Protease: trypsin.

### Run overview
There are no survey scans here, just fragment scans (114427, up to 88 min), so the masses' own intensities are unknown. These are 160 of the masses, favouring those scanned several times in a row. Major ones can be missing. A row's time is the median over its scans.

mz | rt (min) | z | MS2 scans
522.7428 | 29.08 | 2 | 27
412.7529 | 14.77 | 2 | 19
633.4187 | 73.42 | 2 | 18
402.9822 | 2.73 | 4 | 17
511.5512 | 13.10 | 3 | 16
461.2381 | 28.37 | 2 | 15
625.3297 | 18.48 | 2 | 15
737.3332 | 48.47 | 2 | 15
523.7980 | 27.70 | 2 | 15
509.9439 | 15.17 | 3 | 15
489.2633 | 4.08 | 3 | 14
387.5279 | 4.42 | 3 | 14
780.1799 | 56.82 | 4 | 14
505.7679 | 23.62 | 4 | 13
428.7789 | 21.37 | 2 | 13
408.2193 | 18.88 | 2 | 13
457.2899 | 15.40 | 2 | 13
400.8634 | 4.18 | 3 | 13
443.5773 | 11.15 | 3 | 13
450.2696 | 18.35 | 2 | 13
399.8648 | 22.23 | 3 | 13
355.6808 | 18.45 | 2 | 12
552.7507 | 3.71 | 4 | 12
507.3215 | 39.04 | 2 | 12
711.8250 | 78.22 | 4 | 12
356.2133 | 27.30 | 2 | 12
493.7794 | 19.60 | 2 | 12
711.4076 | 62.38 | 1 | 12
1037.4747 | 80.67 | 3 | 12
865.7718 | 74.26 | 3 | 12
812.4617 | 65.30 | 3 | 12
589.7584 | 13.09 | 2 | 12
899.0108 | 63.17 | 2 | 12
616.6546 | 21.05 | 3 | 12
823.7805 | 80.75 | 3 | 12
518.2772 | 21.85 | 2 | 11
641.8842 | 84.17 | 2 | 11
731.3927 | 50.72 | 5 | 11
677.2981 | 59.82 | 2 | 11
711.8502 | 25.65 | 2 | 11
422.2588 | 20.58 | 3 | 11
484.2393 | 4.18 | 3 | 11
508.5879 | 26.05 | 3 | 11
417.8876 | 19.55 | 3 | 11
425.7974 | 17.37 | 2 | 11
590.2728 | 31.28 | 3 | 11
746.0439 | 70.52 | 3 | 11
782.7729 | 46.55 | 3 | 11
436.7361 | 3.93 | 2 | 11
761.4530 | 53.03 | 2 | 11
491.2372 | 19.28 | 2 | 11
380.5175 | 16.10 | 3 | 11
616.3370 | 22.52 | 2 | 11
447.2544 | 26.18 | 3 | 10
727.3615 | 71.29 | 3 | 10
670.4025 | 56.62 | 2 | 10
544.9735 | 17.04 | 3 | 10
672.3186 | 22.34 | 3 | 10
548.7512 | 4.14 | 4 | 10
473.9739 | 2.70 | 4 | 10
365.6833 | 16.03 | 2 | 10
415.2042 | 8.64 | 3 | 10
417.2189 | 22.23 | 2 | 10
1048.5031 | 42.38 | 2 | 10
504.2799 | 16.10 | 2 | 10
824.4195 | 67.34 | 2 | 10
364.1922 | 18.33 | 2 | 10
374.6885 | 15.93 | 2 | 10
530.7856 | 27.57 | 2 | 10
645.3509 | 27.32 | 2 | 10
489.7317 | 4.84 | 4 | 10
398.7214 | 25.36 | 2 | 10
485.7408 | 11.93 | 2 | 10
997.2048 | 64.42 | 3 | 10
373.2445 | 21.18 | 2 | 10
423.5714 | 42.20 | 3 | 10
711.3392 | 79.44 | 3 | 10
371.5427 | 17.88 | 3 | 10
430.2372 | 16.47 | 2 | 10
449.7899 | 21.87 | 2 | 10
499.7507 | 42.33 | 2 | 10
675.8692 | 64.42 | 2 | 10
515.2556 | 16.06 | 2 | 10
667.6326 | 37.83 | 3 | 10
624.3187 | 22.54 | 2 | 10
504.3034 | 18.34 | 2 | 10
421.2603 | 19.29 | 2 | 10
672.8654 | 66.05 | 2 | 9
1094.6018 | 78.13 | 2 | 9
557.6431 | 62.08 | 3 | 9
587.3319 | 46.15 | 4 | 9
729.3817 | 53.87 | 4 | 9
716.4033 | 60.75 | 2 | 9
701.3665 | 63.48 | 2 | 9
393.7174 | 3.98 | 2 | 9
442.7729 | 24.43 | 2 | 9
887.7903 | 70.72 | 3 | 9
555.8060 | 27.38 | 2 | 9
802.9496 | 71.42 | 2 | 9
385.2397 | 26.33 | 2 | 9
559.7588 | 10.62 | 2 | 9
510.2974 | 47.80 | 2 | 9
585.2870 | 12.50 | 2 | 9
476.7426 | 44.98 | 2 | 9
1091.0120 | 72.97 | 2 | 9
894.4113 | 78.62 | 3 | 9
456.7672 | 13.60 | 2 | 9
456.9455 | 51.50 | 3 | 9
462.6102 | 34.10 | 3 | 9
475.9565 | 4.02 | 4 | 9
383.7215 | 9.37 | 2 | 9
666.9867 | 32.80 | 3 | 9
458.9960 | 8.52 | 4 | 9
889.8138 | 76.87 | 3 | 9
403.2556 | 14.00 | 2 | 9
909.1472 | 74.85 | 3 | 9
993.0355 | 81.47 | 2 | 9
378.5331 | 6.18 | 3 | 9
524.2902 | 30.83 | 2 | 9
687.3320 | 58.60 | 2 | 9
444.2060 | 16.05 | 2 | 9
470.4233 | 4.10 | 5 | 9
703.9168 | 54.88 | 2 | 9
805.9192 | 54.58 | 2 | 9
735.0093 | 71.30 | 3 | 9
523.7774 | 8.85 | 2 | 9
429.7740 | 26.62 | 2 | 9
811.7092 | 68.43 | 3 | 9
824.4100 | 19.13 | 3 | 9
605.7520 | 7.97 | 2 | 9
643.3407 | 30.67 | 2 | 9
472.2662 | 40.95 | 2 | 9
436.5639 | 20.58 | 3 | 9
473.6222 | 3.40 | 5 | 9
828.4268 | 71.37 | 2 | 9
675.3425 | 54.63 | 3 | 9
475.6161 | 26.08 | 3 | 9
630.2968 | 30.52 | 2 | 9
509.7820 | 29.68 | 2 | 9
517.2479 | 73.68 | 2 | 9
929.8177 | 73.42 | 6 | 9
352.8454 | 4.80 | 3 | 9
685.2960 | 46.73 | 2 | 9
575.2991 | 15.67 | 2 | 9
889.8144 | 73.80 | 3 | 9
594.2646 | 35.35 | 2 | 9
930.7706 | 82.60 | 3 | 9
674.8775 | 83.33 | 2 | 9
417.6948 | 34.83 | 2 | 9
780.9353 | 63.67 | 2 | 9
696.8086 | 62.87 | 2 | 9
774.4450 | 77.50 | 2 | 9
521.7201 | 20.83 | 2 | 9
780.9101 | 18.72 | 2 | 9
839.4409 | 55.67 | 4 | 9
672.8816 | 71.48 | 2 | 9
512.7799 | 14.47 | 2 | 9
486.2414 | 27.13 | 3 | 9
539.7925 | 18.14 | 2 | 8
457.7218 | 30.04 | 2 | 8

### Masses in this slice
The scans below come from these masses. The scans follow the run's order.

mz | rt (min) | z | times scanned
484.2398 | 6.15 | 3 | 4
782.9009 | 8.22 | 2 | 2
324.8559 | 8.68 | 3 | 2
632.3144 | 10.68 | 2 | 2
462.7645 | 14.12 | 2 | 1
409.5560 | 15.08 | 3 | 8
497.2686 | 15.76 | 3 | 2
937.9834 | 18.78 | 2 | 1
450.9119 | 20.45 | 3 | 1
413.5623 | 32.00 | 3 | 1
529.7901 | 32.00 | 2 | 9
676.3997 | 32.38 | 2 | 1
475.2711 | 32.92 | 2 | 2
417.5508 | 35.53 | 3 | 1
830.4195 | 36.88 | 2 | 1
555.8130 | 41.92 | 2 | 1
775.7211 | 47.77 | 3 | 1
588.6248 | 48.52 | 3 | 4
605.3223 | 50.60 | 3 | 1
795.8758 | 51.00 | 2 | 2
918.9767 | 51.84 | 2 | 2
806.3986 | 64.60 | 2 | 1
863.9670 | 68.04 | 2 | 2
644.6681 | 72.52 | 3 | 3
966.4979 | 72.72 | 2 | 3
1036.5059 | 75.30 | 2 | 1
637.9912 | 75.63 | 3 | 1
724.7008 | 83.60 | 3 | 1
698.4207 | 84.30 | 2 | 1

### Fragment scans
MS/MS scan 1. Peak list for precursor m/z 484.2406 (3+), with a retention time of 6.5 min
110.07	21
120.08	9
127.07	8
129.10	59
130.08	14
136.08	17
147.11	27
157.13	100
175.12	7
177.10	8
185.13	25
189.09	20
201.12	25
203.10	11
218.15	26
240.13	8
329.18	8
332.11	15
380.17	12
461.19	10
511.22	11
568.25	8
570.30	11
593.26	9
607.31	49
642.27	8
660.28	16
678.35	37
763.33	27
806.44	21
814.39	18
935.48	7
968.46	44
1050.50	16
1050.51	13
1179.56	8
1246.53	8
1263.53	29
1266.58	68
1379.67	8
Leading candidate: ALSEDEKAPYEAK
Match probability: 99%
Matched peaks: 157.13 a2; 1266.58 y11; 129.10 y1-H2O; 607.31 y5; 678.35 y6; 147.11 y1; 218.15 y2; 185.13 b2; 201.12 y2-NH3; 806.44 y7; 136.08 Y immonium; 332.11 internal SED; 1050.51 y9; 1379.67 y12; 1179.56 y10; 329.18 y3-H2O; 935.48 y8

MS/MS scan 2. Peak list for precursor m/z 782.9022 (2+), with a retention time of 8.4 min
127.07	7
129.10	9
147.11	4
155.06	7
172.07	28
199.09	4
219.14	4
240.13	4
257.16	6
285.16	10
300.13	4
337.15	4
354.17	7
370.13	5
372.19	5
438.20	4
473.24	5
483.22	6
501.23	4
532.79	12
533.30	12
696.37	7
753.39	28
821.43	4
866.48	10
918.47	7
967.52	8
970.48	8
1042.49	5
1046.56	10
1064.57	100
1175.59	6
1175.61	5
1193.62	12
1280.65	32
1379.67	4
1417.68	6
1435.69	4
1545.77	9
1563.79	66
Leading candidate: GNISEPTIGYGSNKK
Match probability: 99%
Matched peaks: 1064.57 y10; 1280.65 y12; 753.39 y7; 172.07 b2; 1193.62 y11; 533.30 y5; 532.79 y10^2+; 285.16 b3; 1046.56 y10-H2O; 866.48 y8; 967.52 y9; 696.37 y6; 483.22 b5-H2O; 372.19 b4; 1175.61 y11-H2O; 473.24 a5; 501.23 b5

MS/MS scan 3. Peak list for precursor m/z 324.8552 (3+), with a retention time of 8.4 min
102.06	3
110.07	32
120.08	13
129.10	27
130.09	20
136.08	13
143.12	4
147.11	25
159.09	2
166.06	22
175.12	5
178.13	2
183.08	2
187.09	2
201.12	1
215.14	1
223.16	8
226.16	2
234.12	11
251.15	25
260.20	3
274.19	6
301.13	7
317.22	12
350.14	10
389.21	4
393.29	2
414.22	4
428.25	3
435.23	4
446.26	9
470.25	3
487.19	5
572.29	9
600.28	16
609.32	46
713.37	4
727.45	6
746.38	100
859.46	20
Leading candidate: IIHYEGLK
Match probability: 99%
Matched peaks: 746.38 y6; 609.32 y5; 110.07 H immonium; 129.10 y1-H2O; 251.15 internal IH; 147.11 y1; 859.46 y7; 130.09 y1-NH3; 136.08 Y immonium; 317.22 y3; 350.14 internal YEG; 446.26 y4; 223.16 internal IH-CO; 301.13 internal HY; 487.19 internal HYEG; 713.37 b6; 414.22 internal IHY; 428.25 y4-H2O; 260.20 y2; 102.06 E immonium

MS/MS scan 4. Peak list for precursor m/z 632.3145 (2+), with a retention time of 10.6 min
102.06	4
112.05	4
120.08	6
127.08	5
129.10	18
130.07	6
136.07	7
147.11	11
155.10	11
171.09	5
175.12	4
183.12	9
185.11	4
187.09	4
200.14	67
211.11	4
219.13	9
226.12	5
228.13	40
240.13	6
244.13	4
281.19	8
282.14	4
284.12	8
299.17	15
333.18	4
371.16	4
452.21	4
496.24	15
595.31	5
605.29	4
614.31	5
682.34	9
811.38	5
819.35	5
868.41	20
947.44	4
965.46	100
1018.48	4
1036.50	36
Leading candidate: NIAPGESVYGEK
Match probability: 99%
Matched peaks: 965.46 y9; 200.14 a2; 228.13 b2; 1036.50 y10; 868.41 y8; 299.17 b3; 496.24 y4; 682.34 y6; 284.12 internal PGE; 226.12 internal APG; 595.31 y5; 811.38 y7; 211.11 b2-NH3; 282.14 b3-NH3; 947.44 y9-H2O; 371.16 internal PGES; 333.18 y3; 1018.48 y10-H2O; 102.06 E immonium

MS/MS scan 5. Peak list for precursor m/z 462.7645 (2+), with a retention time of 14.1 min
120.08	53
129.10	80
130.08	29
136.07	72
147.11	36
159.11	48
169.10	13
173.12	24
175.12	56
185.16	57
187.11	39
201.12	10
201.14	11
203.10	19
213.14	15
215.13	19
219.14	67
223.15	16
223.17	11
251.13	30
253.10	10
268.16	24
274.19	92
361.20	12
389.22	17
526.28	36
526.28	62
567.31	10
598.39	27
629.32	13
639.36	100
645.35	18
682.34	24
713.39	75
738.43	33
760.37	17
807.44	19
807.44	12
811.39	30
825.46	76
Leading candidate: VSVLHDVR
Match probability: 99%
Matched peaks: 639.36 y5; 274.19 y2; 825.46 y7; 175.12 y1; 187.11 b2; 526.28 y4; 738.43 y6; 268.16 b3-H2O; 389.22 y3; 169.10 b2-H2O; 807.44 y7-H2O

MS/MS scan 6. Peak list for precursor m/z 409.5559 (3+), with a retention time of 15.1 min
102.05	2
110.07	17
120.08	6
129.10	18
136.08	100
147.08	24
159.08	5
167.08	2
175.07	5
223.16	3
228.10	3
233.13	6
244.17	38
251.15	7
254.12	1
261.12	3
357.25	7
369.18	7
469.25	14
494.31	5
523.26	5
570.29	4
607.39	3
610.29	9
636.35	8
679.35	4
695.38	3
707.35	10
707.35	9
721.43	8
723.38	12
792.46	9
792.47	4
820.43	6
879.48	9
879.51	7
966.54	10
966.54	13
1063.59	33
Leading candidate: YPSSANLHLPK
Match probability: 99%
Matched peaks: 136.08 Y immonium; 244.17 y2; 1063.59 y10; 110.07 H immonium; 966.54 y9; 721.43 y6; 879.51 y8; 251.15 internal LH; 357.25 y3; 233.13 a2; 175.07 internal SS; 494.31 y4; 792.47 y7; 570.29 internal PSSANL; 607.39 y5; 261.12 b2; 223.16 internal LH-CO

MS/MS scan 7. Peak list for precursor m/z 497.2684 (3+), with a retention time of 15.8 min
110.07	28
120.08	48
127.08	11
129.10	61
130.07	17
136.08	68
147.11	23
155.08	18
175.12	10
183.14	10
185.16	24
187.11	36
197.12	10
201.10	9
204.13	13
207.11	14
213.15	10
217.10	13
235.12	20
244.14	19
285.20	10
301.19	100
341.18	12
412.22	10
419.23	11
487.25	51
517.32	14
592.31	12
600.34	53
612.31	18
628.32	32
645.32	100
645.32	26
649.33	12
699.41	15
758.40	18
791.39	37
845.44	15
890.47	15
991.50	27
Leading candidate: LKADEAYVIGEPGK
Match probability: 90%
Matched peaks: 301.19 y3; 136.08 Y immonium; 600.34 y6; 487.25 y5; 791.39 b7; 187.11 y2-NH3; 890.47 b8; 845.44 y8-NH3; 699.41 y7; 204.13 y2; 412.22 y4-H2O

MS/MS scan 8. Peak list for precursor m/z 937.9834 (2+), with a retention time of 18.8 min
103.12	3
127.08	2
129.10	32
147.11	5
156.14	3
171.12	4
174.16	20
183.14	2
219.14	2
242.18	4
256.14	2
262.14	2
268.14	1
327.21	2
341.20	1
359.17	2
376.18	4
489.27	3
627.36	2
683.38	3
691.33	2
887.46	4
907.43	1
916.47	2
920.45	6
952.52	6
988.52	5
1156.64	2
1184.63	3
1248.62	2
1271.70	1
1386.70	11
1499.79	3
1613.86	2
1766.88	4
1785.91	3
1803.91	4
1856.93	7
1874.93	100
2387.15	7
Leading candidate: GSNVIRPYTPVSDINDK
Match probability: 99%
Matched peaks: 129.10 y1-H2O; 1386.70 b13; 988.52 b9; 887.46 b8; 376.18 y3; 1184.63 b11; 1499.79 b14; 489.27 y4; 262.14 y2; 627.36 b6; 691.33 y6; 1156.64 a11; 1248.62 y11; 1271.70 b12

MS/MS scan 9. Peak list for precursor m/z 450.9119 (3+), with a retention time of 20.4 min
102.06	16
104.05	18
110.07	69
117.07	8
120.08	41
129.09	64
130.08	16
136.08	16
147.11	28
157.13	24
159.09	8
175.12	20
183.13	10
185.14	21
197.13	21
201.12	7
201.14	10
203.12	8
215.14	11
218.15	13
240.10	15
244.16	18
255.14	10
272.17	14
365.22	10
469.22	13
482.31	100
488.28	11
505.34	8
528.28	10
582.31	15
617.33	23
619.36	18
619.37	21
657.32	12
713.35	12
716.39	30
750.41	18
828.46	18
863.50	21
Leading candidate: QQMVIMHPLPR with an M+1 precursor
Match probability: 99%
Matched peaks: 482.31 y4; 110.07 H immonium; 619.37 y5; 863.50 y7; 175.12 y1; 104.05 M immonium; 750.41 y6; 582.31 b5-H2O; 272.17 y2; 469.22 b4-H2O; 713.35 b6-H2O; 255.14 y2-NH3

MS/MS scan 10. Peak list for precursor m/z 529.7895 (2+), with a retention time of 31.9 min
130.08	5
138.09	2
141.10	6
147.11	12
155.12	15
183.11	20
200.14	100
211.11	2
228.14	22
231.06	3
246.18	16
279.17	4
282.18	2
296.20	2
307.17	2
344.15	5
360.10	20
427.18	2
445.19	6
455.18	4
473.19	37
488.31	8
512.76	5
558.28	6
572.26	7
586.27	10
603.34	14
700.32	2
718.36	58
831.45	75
Leading candidate: NLIDDEIVK
Match probability: 99%
Matched peaks: 200.14 a2; 831.45 y7; 718.36 y6; 473.19 internal IDDE; 228.14 b2; 360.10 internal DDE; 246.18 y2; 603.34 y5; 147.11 y1; 488.31 y4; 344.15 internal IDD; 231.06 internal DD; 211.11 b2-NH3

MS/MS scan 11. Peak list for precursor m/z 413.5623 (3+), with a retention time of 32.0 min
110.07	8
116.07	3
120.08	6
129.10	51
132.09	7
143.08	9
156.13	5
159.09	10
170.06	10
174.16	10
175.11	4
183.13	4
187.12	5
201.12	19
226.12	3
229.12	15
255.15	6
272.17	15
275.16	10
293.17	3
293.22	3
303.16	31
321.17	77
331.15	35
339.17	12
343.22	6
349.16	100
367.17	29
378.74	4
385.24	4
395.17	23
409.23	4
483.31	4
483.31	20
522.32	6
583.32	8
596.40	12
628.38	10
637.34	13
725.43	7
Leading candidate: WLSTIDIHPR with an M+1 precursor
Match probability: 85%
Matched peaks: 272.17 y2; 637.34 y5; 159.09 W immonium; 583.32 b5-H2O; 110.07 H immonium; 255.15 y2-NH3; 522.32 y4; 409.23 y3

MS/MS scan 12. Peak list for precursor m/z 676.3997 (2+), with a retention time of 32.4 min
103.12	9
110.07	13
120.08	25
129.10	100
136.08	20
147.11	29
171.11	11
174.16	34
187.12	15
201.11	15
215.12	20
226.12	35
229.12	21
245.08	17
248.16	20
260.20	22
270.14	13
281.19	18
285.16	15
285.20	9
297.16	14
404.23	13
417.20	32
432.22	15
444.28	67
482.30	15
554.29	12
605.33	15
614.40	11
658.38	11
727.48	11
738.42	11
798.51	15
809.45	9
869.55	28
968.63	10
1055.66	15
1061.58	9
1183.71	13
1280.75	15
Leading candidate: APGASVAAIAVPVTK
Match probability: 99%
Matched peaks: 444.28 y4; 226.12 b3; 147.11 y1; 869.55 y9; 248.16 y2; 1055.66 y11; 798.51 y8; 1280.75 y14; 297.16 b4; 1183.71 y13; 554.29 b7; 614.40 y6; 738.42 b9; 727.48 y7; 968.63 y10; 809.45 b10

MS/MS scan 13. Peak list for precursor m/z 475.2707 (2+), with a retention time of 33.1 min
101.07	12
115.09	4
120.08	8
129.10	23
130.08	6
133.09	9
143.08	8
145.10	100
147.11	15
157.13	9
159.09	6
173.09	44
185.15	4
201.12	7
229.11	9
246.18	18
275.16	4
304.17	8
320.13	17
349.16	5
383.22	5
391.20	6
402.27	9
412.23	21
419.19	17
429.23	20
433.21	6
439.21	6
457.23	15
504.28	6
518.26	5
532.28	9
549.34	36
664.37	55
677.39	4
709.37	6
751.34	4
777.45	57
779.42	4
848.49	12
Leading candidate: TAIDFGVVK
Match probability: 99%
Matched peaks: 145.10 a2; 777.45 y7; 664.37 y6; 173.09 b2; 549.34 y5; 246.18 y2; 419.19 internal DFGV; 147.11 y1; 848.49 y8; 402.27 y4; 120.08 F immonium; 304.17 internal FGV; 433.21 internal IDFG

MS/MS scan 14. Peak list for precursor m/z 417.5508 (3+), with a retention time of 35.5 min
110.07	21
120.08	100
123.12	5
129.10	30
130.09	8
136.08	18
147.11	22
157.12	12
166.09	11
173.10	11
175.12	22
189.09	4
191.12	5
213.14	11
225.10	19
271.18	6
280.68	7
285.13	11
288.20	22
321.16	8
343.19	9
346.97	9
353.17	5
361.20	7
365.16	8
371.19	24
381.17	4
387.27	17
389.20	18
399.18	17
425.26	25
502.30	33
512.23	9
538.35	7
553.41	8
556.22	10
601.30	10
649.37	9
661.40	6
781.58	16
Leading candidate: SHFGTAFDVLR with an M+1 precursor
Match probability: 99%
Matched peaks: 120.08 F immonium; 502.30 y4; 288.20 y2; 175.12 y1; 110.07 H immonium; 225.10 b2; 387.27 y3; 285.13 internal HF; 512.23 b5-H2O; 649.37 y5; 271.18 y2-NH3

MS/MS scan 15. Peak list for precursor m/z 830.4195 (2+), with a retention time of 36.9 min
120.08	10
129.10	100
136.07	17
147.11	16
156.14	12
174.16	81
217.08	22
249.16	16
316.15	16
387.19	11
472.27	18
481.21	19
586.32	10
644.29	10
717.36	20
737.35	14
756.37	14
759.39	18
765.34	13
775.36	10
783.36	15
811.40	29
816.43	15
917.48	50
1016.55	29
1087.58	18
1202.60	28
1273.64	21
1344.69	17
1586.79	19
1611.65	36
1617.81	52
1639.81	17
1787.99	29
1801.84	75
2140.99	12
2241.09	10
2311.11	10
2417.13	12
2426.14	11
Leading candidate: SEVAADAVTVMNPDLK
Match probability: 99%
Matched peaks: 129.10 y1-H2O; 917.48 y8; 1016.55 y9; 1202.60 y11; 217.08 b2; 1273.64 y12; 717.36 y6; 472.27 y4; 1087.58 y10; 1344.69 y13; 147.11 y1; 316.15 b3; 816.43 y7; 387.19 b4; 644.29 b7; 586.32 y5

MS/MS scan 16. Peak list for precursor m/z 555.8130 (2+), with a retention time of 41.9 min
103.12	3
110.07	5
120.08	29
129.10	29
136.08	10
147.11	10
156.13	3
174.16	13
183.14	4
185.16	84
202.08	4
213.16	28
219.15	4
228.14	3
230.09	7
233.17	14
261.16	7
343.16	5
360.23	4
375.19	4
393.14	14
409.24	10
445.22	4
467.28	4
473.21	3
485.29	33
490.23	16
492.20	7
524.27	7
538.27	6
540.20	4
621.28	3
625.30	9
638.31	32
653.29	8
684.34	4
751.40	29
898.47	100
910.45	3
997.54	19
Leading candidate: IVFINDYVK
Match probability: 99%
Matched peaks: 898.47 y7; 185.16 a2; 638.31 y5; 120.08 F immonium; 751.40 y6; 129.10 y1-H2O; 213.16 b2; 997.54 y8; 490.23 internal FIND; 393.14 internal NDY; 233.17 internal FI-CO; 147.11 y1; 136.08 Y immonium; 409.24 y3; 261.16 internal FI; 524.27 y4; 343.16 internal IND; 360.23 b3; 621.28 y5-NH3

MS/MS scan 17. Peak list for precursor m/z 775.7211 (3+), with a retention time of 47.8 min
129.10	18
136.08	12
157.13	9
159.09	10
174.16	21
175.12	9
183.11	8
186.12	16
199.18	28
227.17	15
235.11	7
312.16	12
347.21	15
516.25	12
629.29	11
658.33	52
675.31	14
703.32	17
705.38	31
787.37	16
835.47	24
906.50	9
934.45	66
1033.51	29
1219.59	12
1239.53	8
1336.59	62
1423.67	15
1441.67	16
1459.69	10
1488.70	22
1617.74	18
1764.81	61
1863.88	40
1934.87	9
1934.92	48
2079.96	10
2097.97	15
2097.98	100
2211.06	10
Leading candidate: IIYAVFEHSFWSRPEDTAR with an M+1 precursor
Match probability: 99%
Matched peaks: 2097.98 y17; 1764.81 y14; 1934.92 y16; 1863.88 y15; 199.18 a2; 1488.70 y12; 1617.74 y13; 347.21 y3; 136.08 Y immonium; 159.09 W immonium; 2079.96 y17-H2O; 2211.06 y18; 175.12 y1; 235.11 internal YA

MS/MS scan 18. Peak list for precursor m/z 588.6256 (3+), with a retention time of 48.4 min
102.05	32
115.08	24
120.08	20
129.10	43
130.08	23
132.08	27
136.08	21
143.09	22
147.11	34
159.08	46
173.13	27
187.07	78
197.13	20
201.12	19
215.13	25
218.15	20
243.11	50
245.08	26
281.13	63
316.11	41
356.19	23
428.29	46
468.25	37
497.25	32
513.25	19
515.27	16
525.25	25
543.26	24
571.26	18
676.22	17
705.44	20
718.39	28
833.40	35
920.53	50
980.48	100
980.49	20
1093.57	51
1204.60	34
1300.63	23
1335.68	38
Leading candidate: ADEINQIFDHISYAK
Match probability: 99%
Matched peaks: 980.48 y8; 187.07 b2; 1093.57 y9; 159.08 a2; 316.11 b3; 1335.68 y11; 468.25 y4; 833.40 y7; 1204.60 y10-NH3; 147.11 y1; 102.05 E immonium; 718.39 y6; 245.08 internal DE; 356.19 internal INQ; 136.08 Y immonium; 218.15 y2; 120.08 F immonium; 513.25 internal IFDH; 201.12 y2-NH3

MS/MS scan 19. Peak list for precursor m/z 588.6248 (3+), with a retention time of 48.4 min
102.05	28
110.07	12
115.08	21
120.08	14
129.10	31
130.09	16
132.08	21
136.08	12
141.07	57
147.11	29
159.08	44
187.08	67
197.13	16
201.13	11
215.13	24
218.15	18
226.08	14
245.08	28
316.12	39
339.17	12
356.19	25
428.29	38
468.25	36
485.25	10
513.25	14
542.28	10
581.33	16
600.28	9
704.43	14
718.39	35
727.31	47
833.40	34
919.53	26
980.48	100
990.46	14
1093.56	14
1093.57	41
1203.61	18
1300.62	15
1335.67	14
The same precursor as scan 18 and at about the same time. Shared peaks include scan 18's b3, y1, y2, y4, y6, y8, y9 and y11.
Leading candidate: ADEINQIFDHISYAK
Match probability: 99%
Matched peaks: 980.48 y8; 159.08 a2; 1093.57 y9; 316.12 b3; 468.25 y4; 718.39 y6; 147.11 y1; 102.05 E immonium; 245.08 internal DE; 356.19 internal INQ; 1203.61 y10-H2O; 218.15 y2; 130.09 y1-NH3; 581.33 y5; 513.25 internal IFDH; 1335.67 y11; 120.08 F immonium; 110.07 H immonium; 136.08 Y immonium

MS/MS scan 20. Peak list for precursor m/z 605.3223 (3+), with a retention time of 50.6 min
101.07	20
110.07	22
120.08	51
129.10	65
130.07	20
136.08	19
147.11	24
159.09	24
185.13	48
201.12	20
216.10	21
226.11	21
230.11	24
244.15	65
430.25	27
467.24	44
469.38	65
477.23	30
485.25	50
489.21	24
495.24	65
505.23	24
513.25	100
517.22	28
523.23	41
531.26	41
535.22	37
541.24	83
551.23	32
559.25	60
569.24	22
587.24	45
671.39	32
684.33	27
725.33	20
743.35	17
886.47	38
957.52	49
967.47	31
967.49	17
Leading candidate: ALVDNETIASQIQWPK with an M+1 precursor
Match probability: 90%
Matched peaks: 957.52 y8; 185.13 b2; 886.47 y7; 671.39 y5; 430.25 y3; 147.11 y1; 743.35 b7

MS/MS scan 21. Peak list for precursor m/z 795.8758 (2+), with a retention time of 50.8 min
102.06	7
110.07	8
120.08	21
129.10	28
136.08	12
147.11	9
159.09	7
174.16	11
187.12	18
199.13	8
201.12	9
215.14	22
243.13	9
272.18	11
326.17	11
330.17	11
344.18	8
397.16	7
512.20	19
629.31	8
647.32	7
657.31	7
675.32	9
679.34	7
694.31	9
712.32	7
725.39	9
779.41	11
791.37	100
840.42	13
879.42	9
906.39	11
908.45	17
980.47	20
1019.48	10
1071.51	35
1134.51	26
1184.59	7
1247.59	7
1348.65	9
Leading candidate: FGDSLYEEFQISR
Match probability: 90%
Matched peaks: 1071.51 y8; 120.08 F immonium; 908.45 y7; 136.08 Y immonium; 779.41 y6; 102.06 E immonium; 1184.59 y9

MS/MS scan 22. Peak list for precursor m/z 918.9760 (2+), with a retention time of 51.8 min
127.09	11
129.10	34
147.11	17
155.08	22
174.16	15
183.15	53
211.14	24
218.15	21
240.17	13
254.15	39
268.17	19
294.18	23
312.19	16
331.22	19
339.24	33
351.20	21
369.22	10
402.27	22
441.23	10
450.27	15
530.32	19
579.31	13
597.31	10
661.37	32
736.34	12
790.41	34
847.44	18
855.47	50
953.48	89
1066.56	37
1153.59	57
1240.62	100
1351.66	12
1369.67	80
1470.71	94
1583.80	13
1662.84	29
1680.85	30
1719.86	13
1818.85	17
Leading candidate: VGPLTESSIYEMQALAK
Match probability: 99%
Matched peaks: 1240.62 y11; 1470.71 y13; 953.48 y8; 1369.67 y12; 1153.59 y10; 183.15 internal PL-CO; 254.15 b3; 1066.56 y9; 790.41 y7; 129.10 a2; 661.37 y6; 1680.85 y15; 1662.84 y15-H2O; 211.14 internal PL; 155.08 internal GP; 402.27 y4; 218.15 y2; 268.17 internal GPL; 147.11 y1; 450.27 b5-H2O; 1583.80 y14; 1719.86 y16-H2O; 1351.66 y12-H2O; 127.09 internal GP-CO; 369.22 internal GPLT; 441.23 internal PLTE

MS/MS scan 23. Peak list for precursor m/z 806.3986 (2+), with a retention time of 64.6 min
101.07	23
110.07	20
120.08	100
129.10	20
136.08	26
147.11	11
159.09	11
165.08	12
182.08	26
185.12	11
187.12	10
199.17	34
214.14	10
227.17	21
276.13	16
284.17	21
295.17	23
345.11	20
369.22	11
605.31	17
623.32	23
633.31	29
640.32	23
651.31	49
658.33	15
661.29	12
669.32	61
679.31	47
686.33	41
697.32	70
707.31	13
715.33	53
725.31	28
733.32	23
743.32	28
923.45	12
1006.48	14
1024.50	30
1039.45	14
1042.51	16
Leading candidate: IIGVDSPDGSTFQLY
Match probability: 60%
Matched peaks: 120.08 F immonium; 1024.50 b11-H2O; 136.08 Y immonium; 182.08 y1; 295.17 y2; 101.07 Q immonium; 1042.51 b11; 923.45 b10-H2O

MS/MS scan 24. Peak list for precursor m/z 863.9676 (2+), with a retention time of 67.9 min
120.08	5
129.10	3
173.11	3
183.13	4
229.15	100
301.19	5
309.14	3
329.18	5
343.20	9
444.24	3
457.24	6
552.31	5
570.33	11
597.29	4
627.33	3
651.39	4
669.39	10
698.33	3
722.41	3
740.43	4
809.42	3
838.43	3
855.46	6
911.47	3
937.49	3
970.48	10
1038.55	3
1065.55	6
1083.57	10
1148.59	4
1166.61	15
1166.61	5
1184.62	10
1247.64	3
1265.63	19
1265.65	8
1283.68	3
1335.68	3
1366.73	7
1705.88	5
Leading candidate: TAGVQIVADDLTVTNPL
Match probability: 99%
Matched peaks: 229.15 y2; 1166.61 b12-H2O; 570.33 b6; 1184.62 b12; 970.48 b10; 669.39 b7; 1083.57 b11; 343.20 y3; 1366.73 b14-H2O; 457.24 b5; 1065.55 b11-H2O; 855.46 b9; 329.18 b4; 301.19 a4; 552.31 b6-H2O; 651.39 b7-H2O; 740.43 b8; 722.41 b8-H2O; 444.24 y4; 838.43 b9-NH3; 1283.68 b13

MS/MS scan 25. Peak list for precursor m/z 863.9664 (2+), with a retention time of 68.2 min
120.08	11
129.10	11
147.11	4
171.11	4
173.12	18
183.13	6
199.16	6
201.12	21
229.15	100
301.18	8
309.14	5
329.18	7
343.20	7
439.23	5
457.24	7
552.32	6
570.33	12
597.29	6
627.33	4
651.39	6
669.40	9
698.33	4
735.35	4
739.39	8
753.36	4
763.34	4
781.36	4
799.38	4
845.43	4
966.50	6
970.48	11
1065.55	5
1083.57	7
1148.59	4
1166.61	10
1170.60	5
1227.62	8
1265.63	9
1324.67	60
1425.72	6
The same precursor as scan 24 and at about the same time. Recurring here: scan 24's b4, b5, b6, b7, b10, b11, y2 and y3.
Leading candidate: TAGVQIVADDLTVTNPL
Match probability: 99%
Matched peaks: 229.15 y2; 201.12 internal TV; 570.33 b6; 970.48 b10; 1166.61 b12-H2O; 669.40 b7; 457.24 b5; 343.20 y3; 1083.57 b11; 329.18 b4; 651.39 b7-H2O; 552.32 b6-H2O; 439.23 b5-H2O; 1065.55 b11-H2O; 627.33 y6-NH3

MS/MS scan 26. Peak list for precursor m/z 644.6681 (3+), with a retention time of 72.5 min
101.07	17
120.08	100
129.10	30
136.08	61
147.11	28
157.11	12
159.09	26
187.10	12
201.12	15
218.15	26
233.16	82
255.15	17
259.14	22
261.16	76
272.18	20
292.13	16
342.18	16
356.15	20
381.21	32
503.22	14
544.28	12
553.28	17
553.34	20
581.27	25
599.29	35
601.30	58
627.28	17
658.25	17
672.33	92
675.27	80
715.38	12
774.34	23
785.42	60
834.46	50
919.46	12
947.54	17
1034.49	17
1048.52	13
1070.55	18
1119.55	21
Leading candidate: FIVPSGNFGDILAGYYAK
Match probability: 99%
Matched peaks: 120.08 F immonium; 672.33 y6; 233.16 a2; 261.16 b2; 136.08 Y immonium; 785.42 y7; 601.30 y5; 381.21 y3; 147.11 y1; 218.15 y2; 356.15 internal PSGN; 1070.55 y10; 1034.49 b10; 292.13 internal AGY; 201.12 y2-NH3; 503.22 internal PSGNF; 715.38 b7; 919.46 b9

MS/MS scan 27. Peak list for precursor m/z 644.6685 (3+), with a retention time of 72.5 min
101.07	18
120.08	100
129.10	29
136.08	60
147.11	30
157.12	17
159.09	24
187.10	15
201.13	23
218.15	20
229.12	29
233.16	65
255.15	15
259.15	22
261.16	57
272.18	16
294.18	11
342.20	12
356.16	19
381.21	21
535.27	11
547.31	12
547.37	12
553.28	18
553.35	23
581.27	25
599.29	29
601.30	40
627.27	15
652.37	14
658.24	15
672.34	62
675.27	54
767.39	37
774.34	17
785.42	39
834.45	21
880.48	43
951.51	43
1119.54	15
Same precursor as scan 26 and at about the same time. Shared peaks include that scan's b2, y1, y2, y3, y5, y6 and y7.
Leading candidate: FIVPSGNFGDILAGYYAK
Match probability: 90%
Matched peaks: 120.08 F immonium; 233.16 a2; 672.34 y6; 136.08 Y immonium; 261.16 b2; 601.30 y5; 785.42 y7; 147.11 y1; 229.12 internal DI; 201.13 y2-NH3; 381.21 y3; 218.15 y2; 356.16 internal PSGN

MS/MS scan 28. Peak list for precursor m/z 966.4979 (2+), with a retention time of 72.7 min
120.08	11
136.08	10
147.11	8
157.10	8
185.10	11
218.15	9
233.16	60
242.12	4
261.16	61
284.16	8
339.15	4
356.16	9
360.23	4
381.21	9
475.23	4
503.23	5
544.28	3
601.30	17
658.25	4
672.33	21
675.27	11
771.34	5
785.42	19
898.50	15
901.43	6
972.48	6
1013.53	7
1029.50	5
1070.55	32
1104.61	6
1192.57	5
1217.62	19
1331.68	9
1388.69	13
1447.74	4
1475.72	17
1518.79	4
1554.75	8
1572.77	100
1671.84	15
Same neutral mass as scan 26, in a different charge state and at about the same time. The peaks in common include that scan's b2, y1, y2, y3, y5, y6, y7 and y10.
Leading candidate: FIVPSGNFGDILAGYYAK
Match probability: 99%
Matched peaks: 1572.77 y15; 261.16 b2; 233.16 a2; 1070.55 y10; 672.33 y6; 785.42 y7; 1217.62 y11; 601.30 y5; 1475.72 y14; 898.50 y8; 1671.84 y16; 1388.69 y13; 120.08 F immonium; 136.08 Y immonium; 381.21 y3; 356.16 internal PSGN; 218.15 y2; 1554.75 y15-H2O; 284.16 internal VPS; 147.11 y1; 1013.53 y9; 503.23 internal PSGNF; 360.23 b3; 544.28 y4

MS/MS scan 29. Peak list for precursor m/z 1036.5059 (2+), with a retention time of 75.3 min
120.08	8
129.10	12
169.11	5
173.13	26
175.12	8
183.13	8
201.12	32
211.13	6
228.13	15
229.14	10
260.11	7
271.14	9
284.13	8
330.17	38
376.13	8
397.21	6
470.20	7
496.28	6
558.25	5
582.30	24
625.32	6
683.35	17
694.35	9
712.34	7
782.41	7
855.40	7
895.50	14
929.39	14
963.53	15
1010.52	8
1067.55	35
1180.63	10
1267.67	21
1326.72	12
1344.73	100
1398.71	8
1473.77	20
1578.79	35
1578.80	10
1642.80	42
Leading candidate: TVEVPM[+15.9949]MSIGDLVTPYFR with an M+1 precursor
Match probability: 65%
Alternative assignments: TVEVP[+15.9949]MMSIGDLVTPYFR with an M+1 precursor 15%; TVEVPMM[+15.9949]SIGDLVTPYFR with an M+1 precursor 5%
Matched peaks for the leading candidate: 1642.80 y14; 330.17 b3; 1067.55 y9; 1578.79 y14-CH4SO; 201.12 b2; 173.13 a2; 582.30 y4; 1267.67 y11; 683.35 y5; 895.50 y7; 1180.63 y10; 120.08 F immonium; 1010.52 y8; 175.12 y1; 1398.71 y12; 376.13 internal PM[+15.9949]M; 782.41 y6

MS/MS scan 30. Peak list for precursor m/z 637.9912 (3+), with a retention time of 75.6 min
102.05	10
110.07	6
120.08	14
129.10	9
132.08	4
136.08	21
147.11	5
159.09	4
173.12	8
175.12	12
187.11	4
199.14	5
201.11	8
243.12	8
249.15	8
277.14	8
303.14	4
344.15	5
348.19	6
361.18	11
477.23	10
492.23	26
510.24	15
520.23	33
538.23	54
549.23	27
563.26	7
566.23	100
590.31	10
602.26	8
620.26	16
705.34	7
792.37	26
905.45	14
Leading candidate: YLAEITSEVISDLENSK with an M+1 precursor
Match probability: 90%
Matched peaks: 792.37 y7; 136.08 Y immonium; 905.45 y8; 590.31 b5; 102.05 E immonium; 477.23 b4; 129.10 y1-H2O; 705.34 y6; 348.19 b3; 147.11 y1

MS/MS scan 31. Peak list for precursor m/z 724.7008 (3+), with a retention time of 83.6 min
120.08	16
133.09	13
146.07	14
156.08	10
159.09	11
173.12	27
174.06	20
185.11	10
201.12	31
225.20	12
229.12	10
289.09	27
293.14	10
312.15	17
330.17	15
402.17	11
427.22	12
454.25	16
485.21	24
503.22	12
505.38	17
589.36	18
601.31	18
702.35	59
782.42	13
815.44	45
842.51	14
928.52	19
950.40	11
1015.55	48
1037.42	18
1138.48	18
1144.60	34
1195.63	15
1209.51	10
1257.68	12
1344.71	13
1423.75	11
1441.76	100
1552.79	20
Leading candidate: [+42.0106]-MDLTVEPSLESLITSTTHR
Match probability: 99%
Matched peaks: 1441.76 y13; 702.35 y6; 1015.55 y9; 815.44 y7; 1144.60 y10; 201.12 internal TV; 289.09 b2; 174.06 b1; 1552.79 y14-H2O; 928.52 y8; 601.31 y5; 312.15 internal DLT-H2O; 330.17 internal DLT; 146.07 a1; 1344.71 y12; 1257.68 y11; 427.22 internal TVEP; 503.22 b4; 402.17 b3; 1423.75 y13-H2O; 229.12 internal DL

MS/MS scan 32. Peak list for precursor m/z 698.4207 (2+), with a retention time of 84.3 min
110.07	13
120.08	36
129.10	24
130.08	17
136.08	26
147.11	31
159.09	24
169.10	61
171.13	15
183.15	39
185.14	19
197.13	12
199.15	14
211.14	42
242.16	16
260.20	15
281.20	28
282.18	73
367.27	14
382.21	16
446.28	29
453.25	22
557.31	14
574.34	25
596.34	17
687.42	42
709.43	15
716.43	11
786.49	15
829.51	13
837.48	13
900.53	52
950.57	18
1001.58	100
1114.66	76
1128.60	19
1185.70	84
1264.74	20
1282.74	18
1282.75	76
Leading candidate: LPALTNVLQWLK
Match probability: 99%
Matched peaks: 1001.58 y8; 1185.70 y10; 1282.75 y11; 1114.66 y9; 282.18 b3; 169.10 internal PA; 900.53 y7; 211.14 b2; 687.42 y5; 183.15 a2; 147.11 y1; 446.28 y3; 574.34 y4; 159.09 W immonium; 1264.74 y11-H2O; 950.57 b9; 596.34 internal PALTNV; 709.43 b7; 786.49 y6; 260.20 y2; 557.31 y4-NH3

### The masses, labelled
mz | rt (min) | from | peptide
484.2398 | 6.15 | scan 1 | ALSEDEKAPYEAK
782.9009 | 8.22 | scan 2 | GNISEPTIGYGSNKK
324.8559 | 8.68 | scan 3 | IIHYEGLK
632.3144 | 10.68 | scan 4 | NIAPGESVYGEK
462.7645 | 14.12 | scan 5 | VSVLHDVR
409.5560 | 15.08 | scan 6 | YPSSANLHLPK
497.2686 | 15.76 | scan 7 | LKADEAYVIGEPGK
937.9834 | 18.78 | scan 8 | GSNVIRPYTPVSDINDK
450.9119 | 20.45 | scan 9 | QQMVIMHPLPR with an M+1 precursor
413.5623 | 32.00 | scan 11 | WLSTIDIHPR with an M+1 precursor
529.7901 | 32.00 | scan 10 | NLIDDEIVK
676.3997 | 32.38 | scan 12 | APGASVAAIAVPVTK
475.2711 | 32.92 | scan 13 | TAIDFGVVK
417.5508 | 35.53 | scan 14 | SHFGTAFDVLR with an M+1 precursor
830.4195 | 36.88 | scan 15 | SEVAADAVTVMNPDLK
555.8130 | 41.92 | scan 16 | IVFINDYVK
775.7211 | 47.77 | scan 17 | IIYAVFEHSFWSRPEDTAR with an M+1 precursor
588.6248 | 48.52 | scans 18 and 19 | ADEINQIFDHISYAK
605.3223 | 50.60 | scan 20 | ALVDNETIASQIQWPK with an M+1 precursor
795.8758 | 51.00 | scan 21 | FGDSLYEEFQISR
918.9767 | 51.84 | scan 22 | VGPLTESSIYEMQALAK
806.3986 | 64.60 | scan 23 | IIGVDSPDGSTFQLY (uncertain)
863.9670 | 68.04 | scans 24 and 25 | TAGVQIVADDLTVTNPL
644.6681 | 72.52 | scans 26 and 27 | FIVPSGNFGDILAGYYAK
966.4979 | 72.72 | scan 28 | FIVPSGNFGDILAGYYAK
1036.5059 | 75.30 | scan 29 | TVEVPM[+15.9949]MSIGDLVTPYFR with an M+1 precursor (site uncertain)
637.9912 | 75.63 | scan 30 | YLAEITSEVISDLENSK with an M+1 precursor
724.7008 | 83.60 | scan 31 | [+42.0106]-MDLTVEPSLESLITSTTHR
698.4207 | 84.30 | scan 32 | LPALTNVLQWLK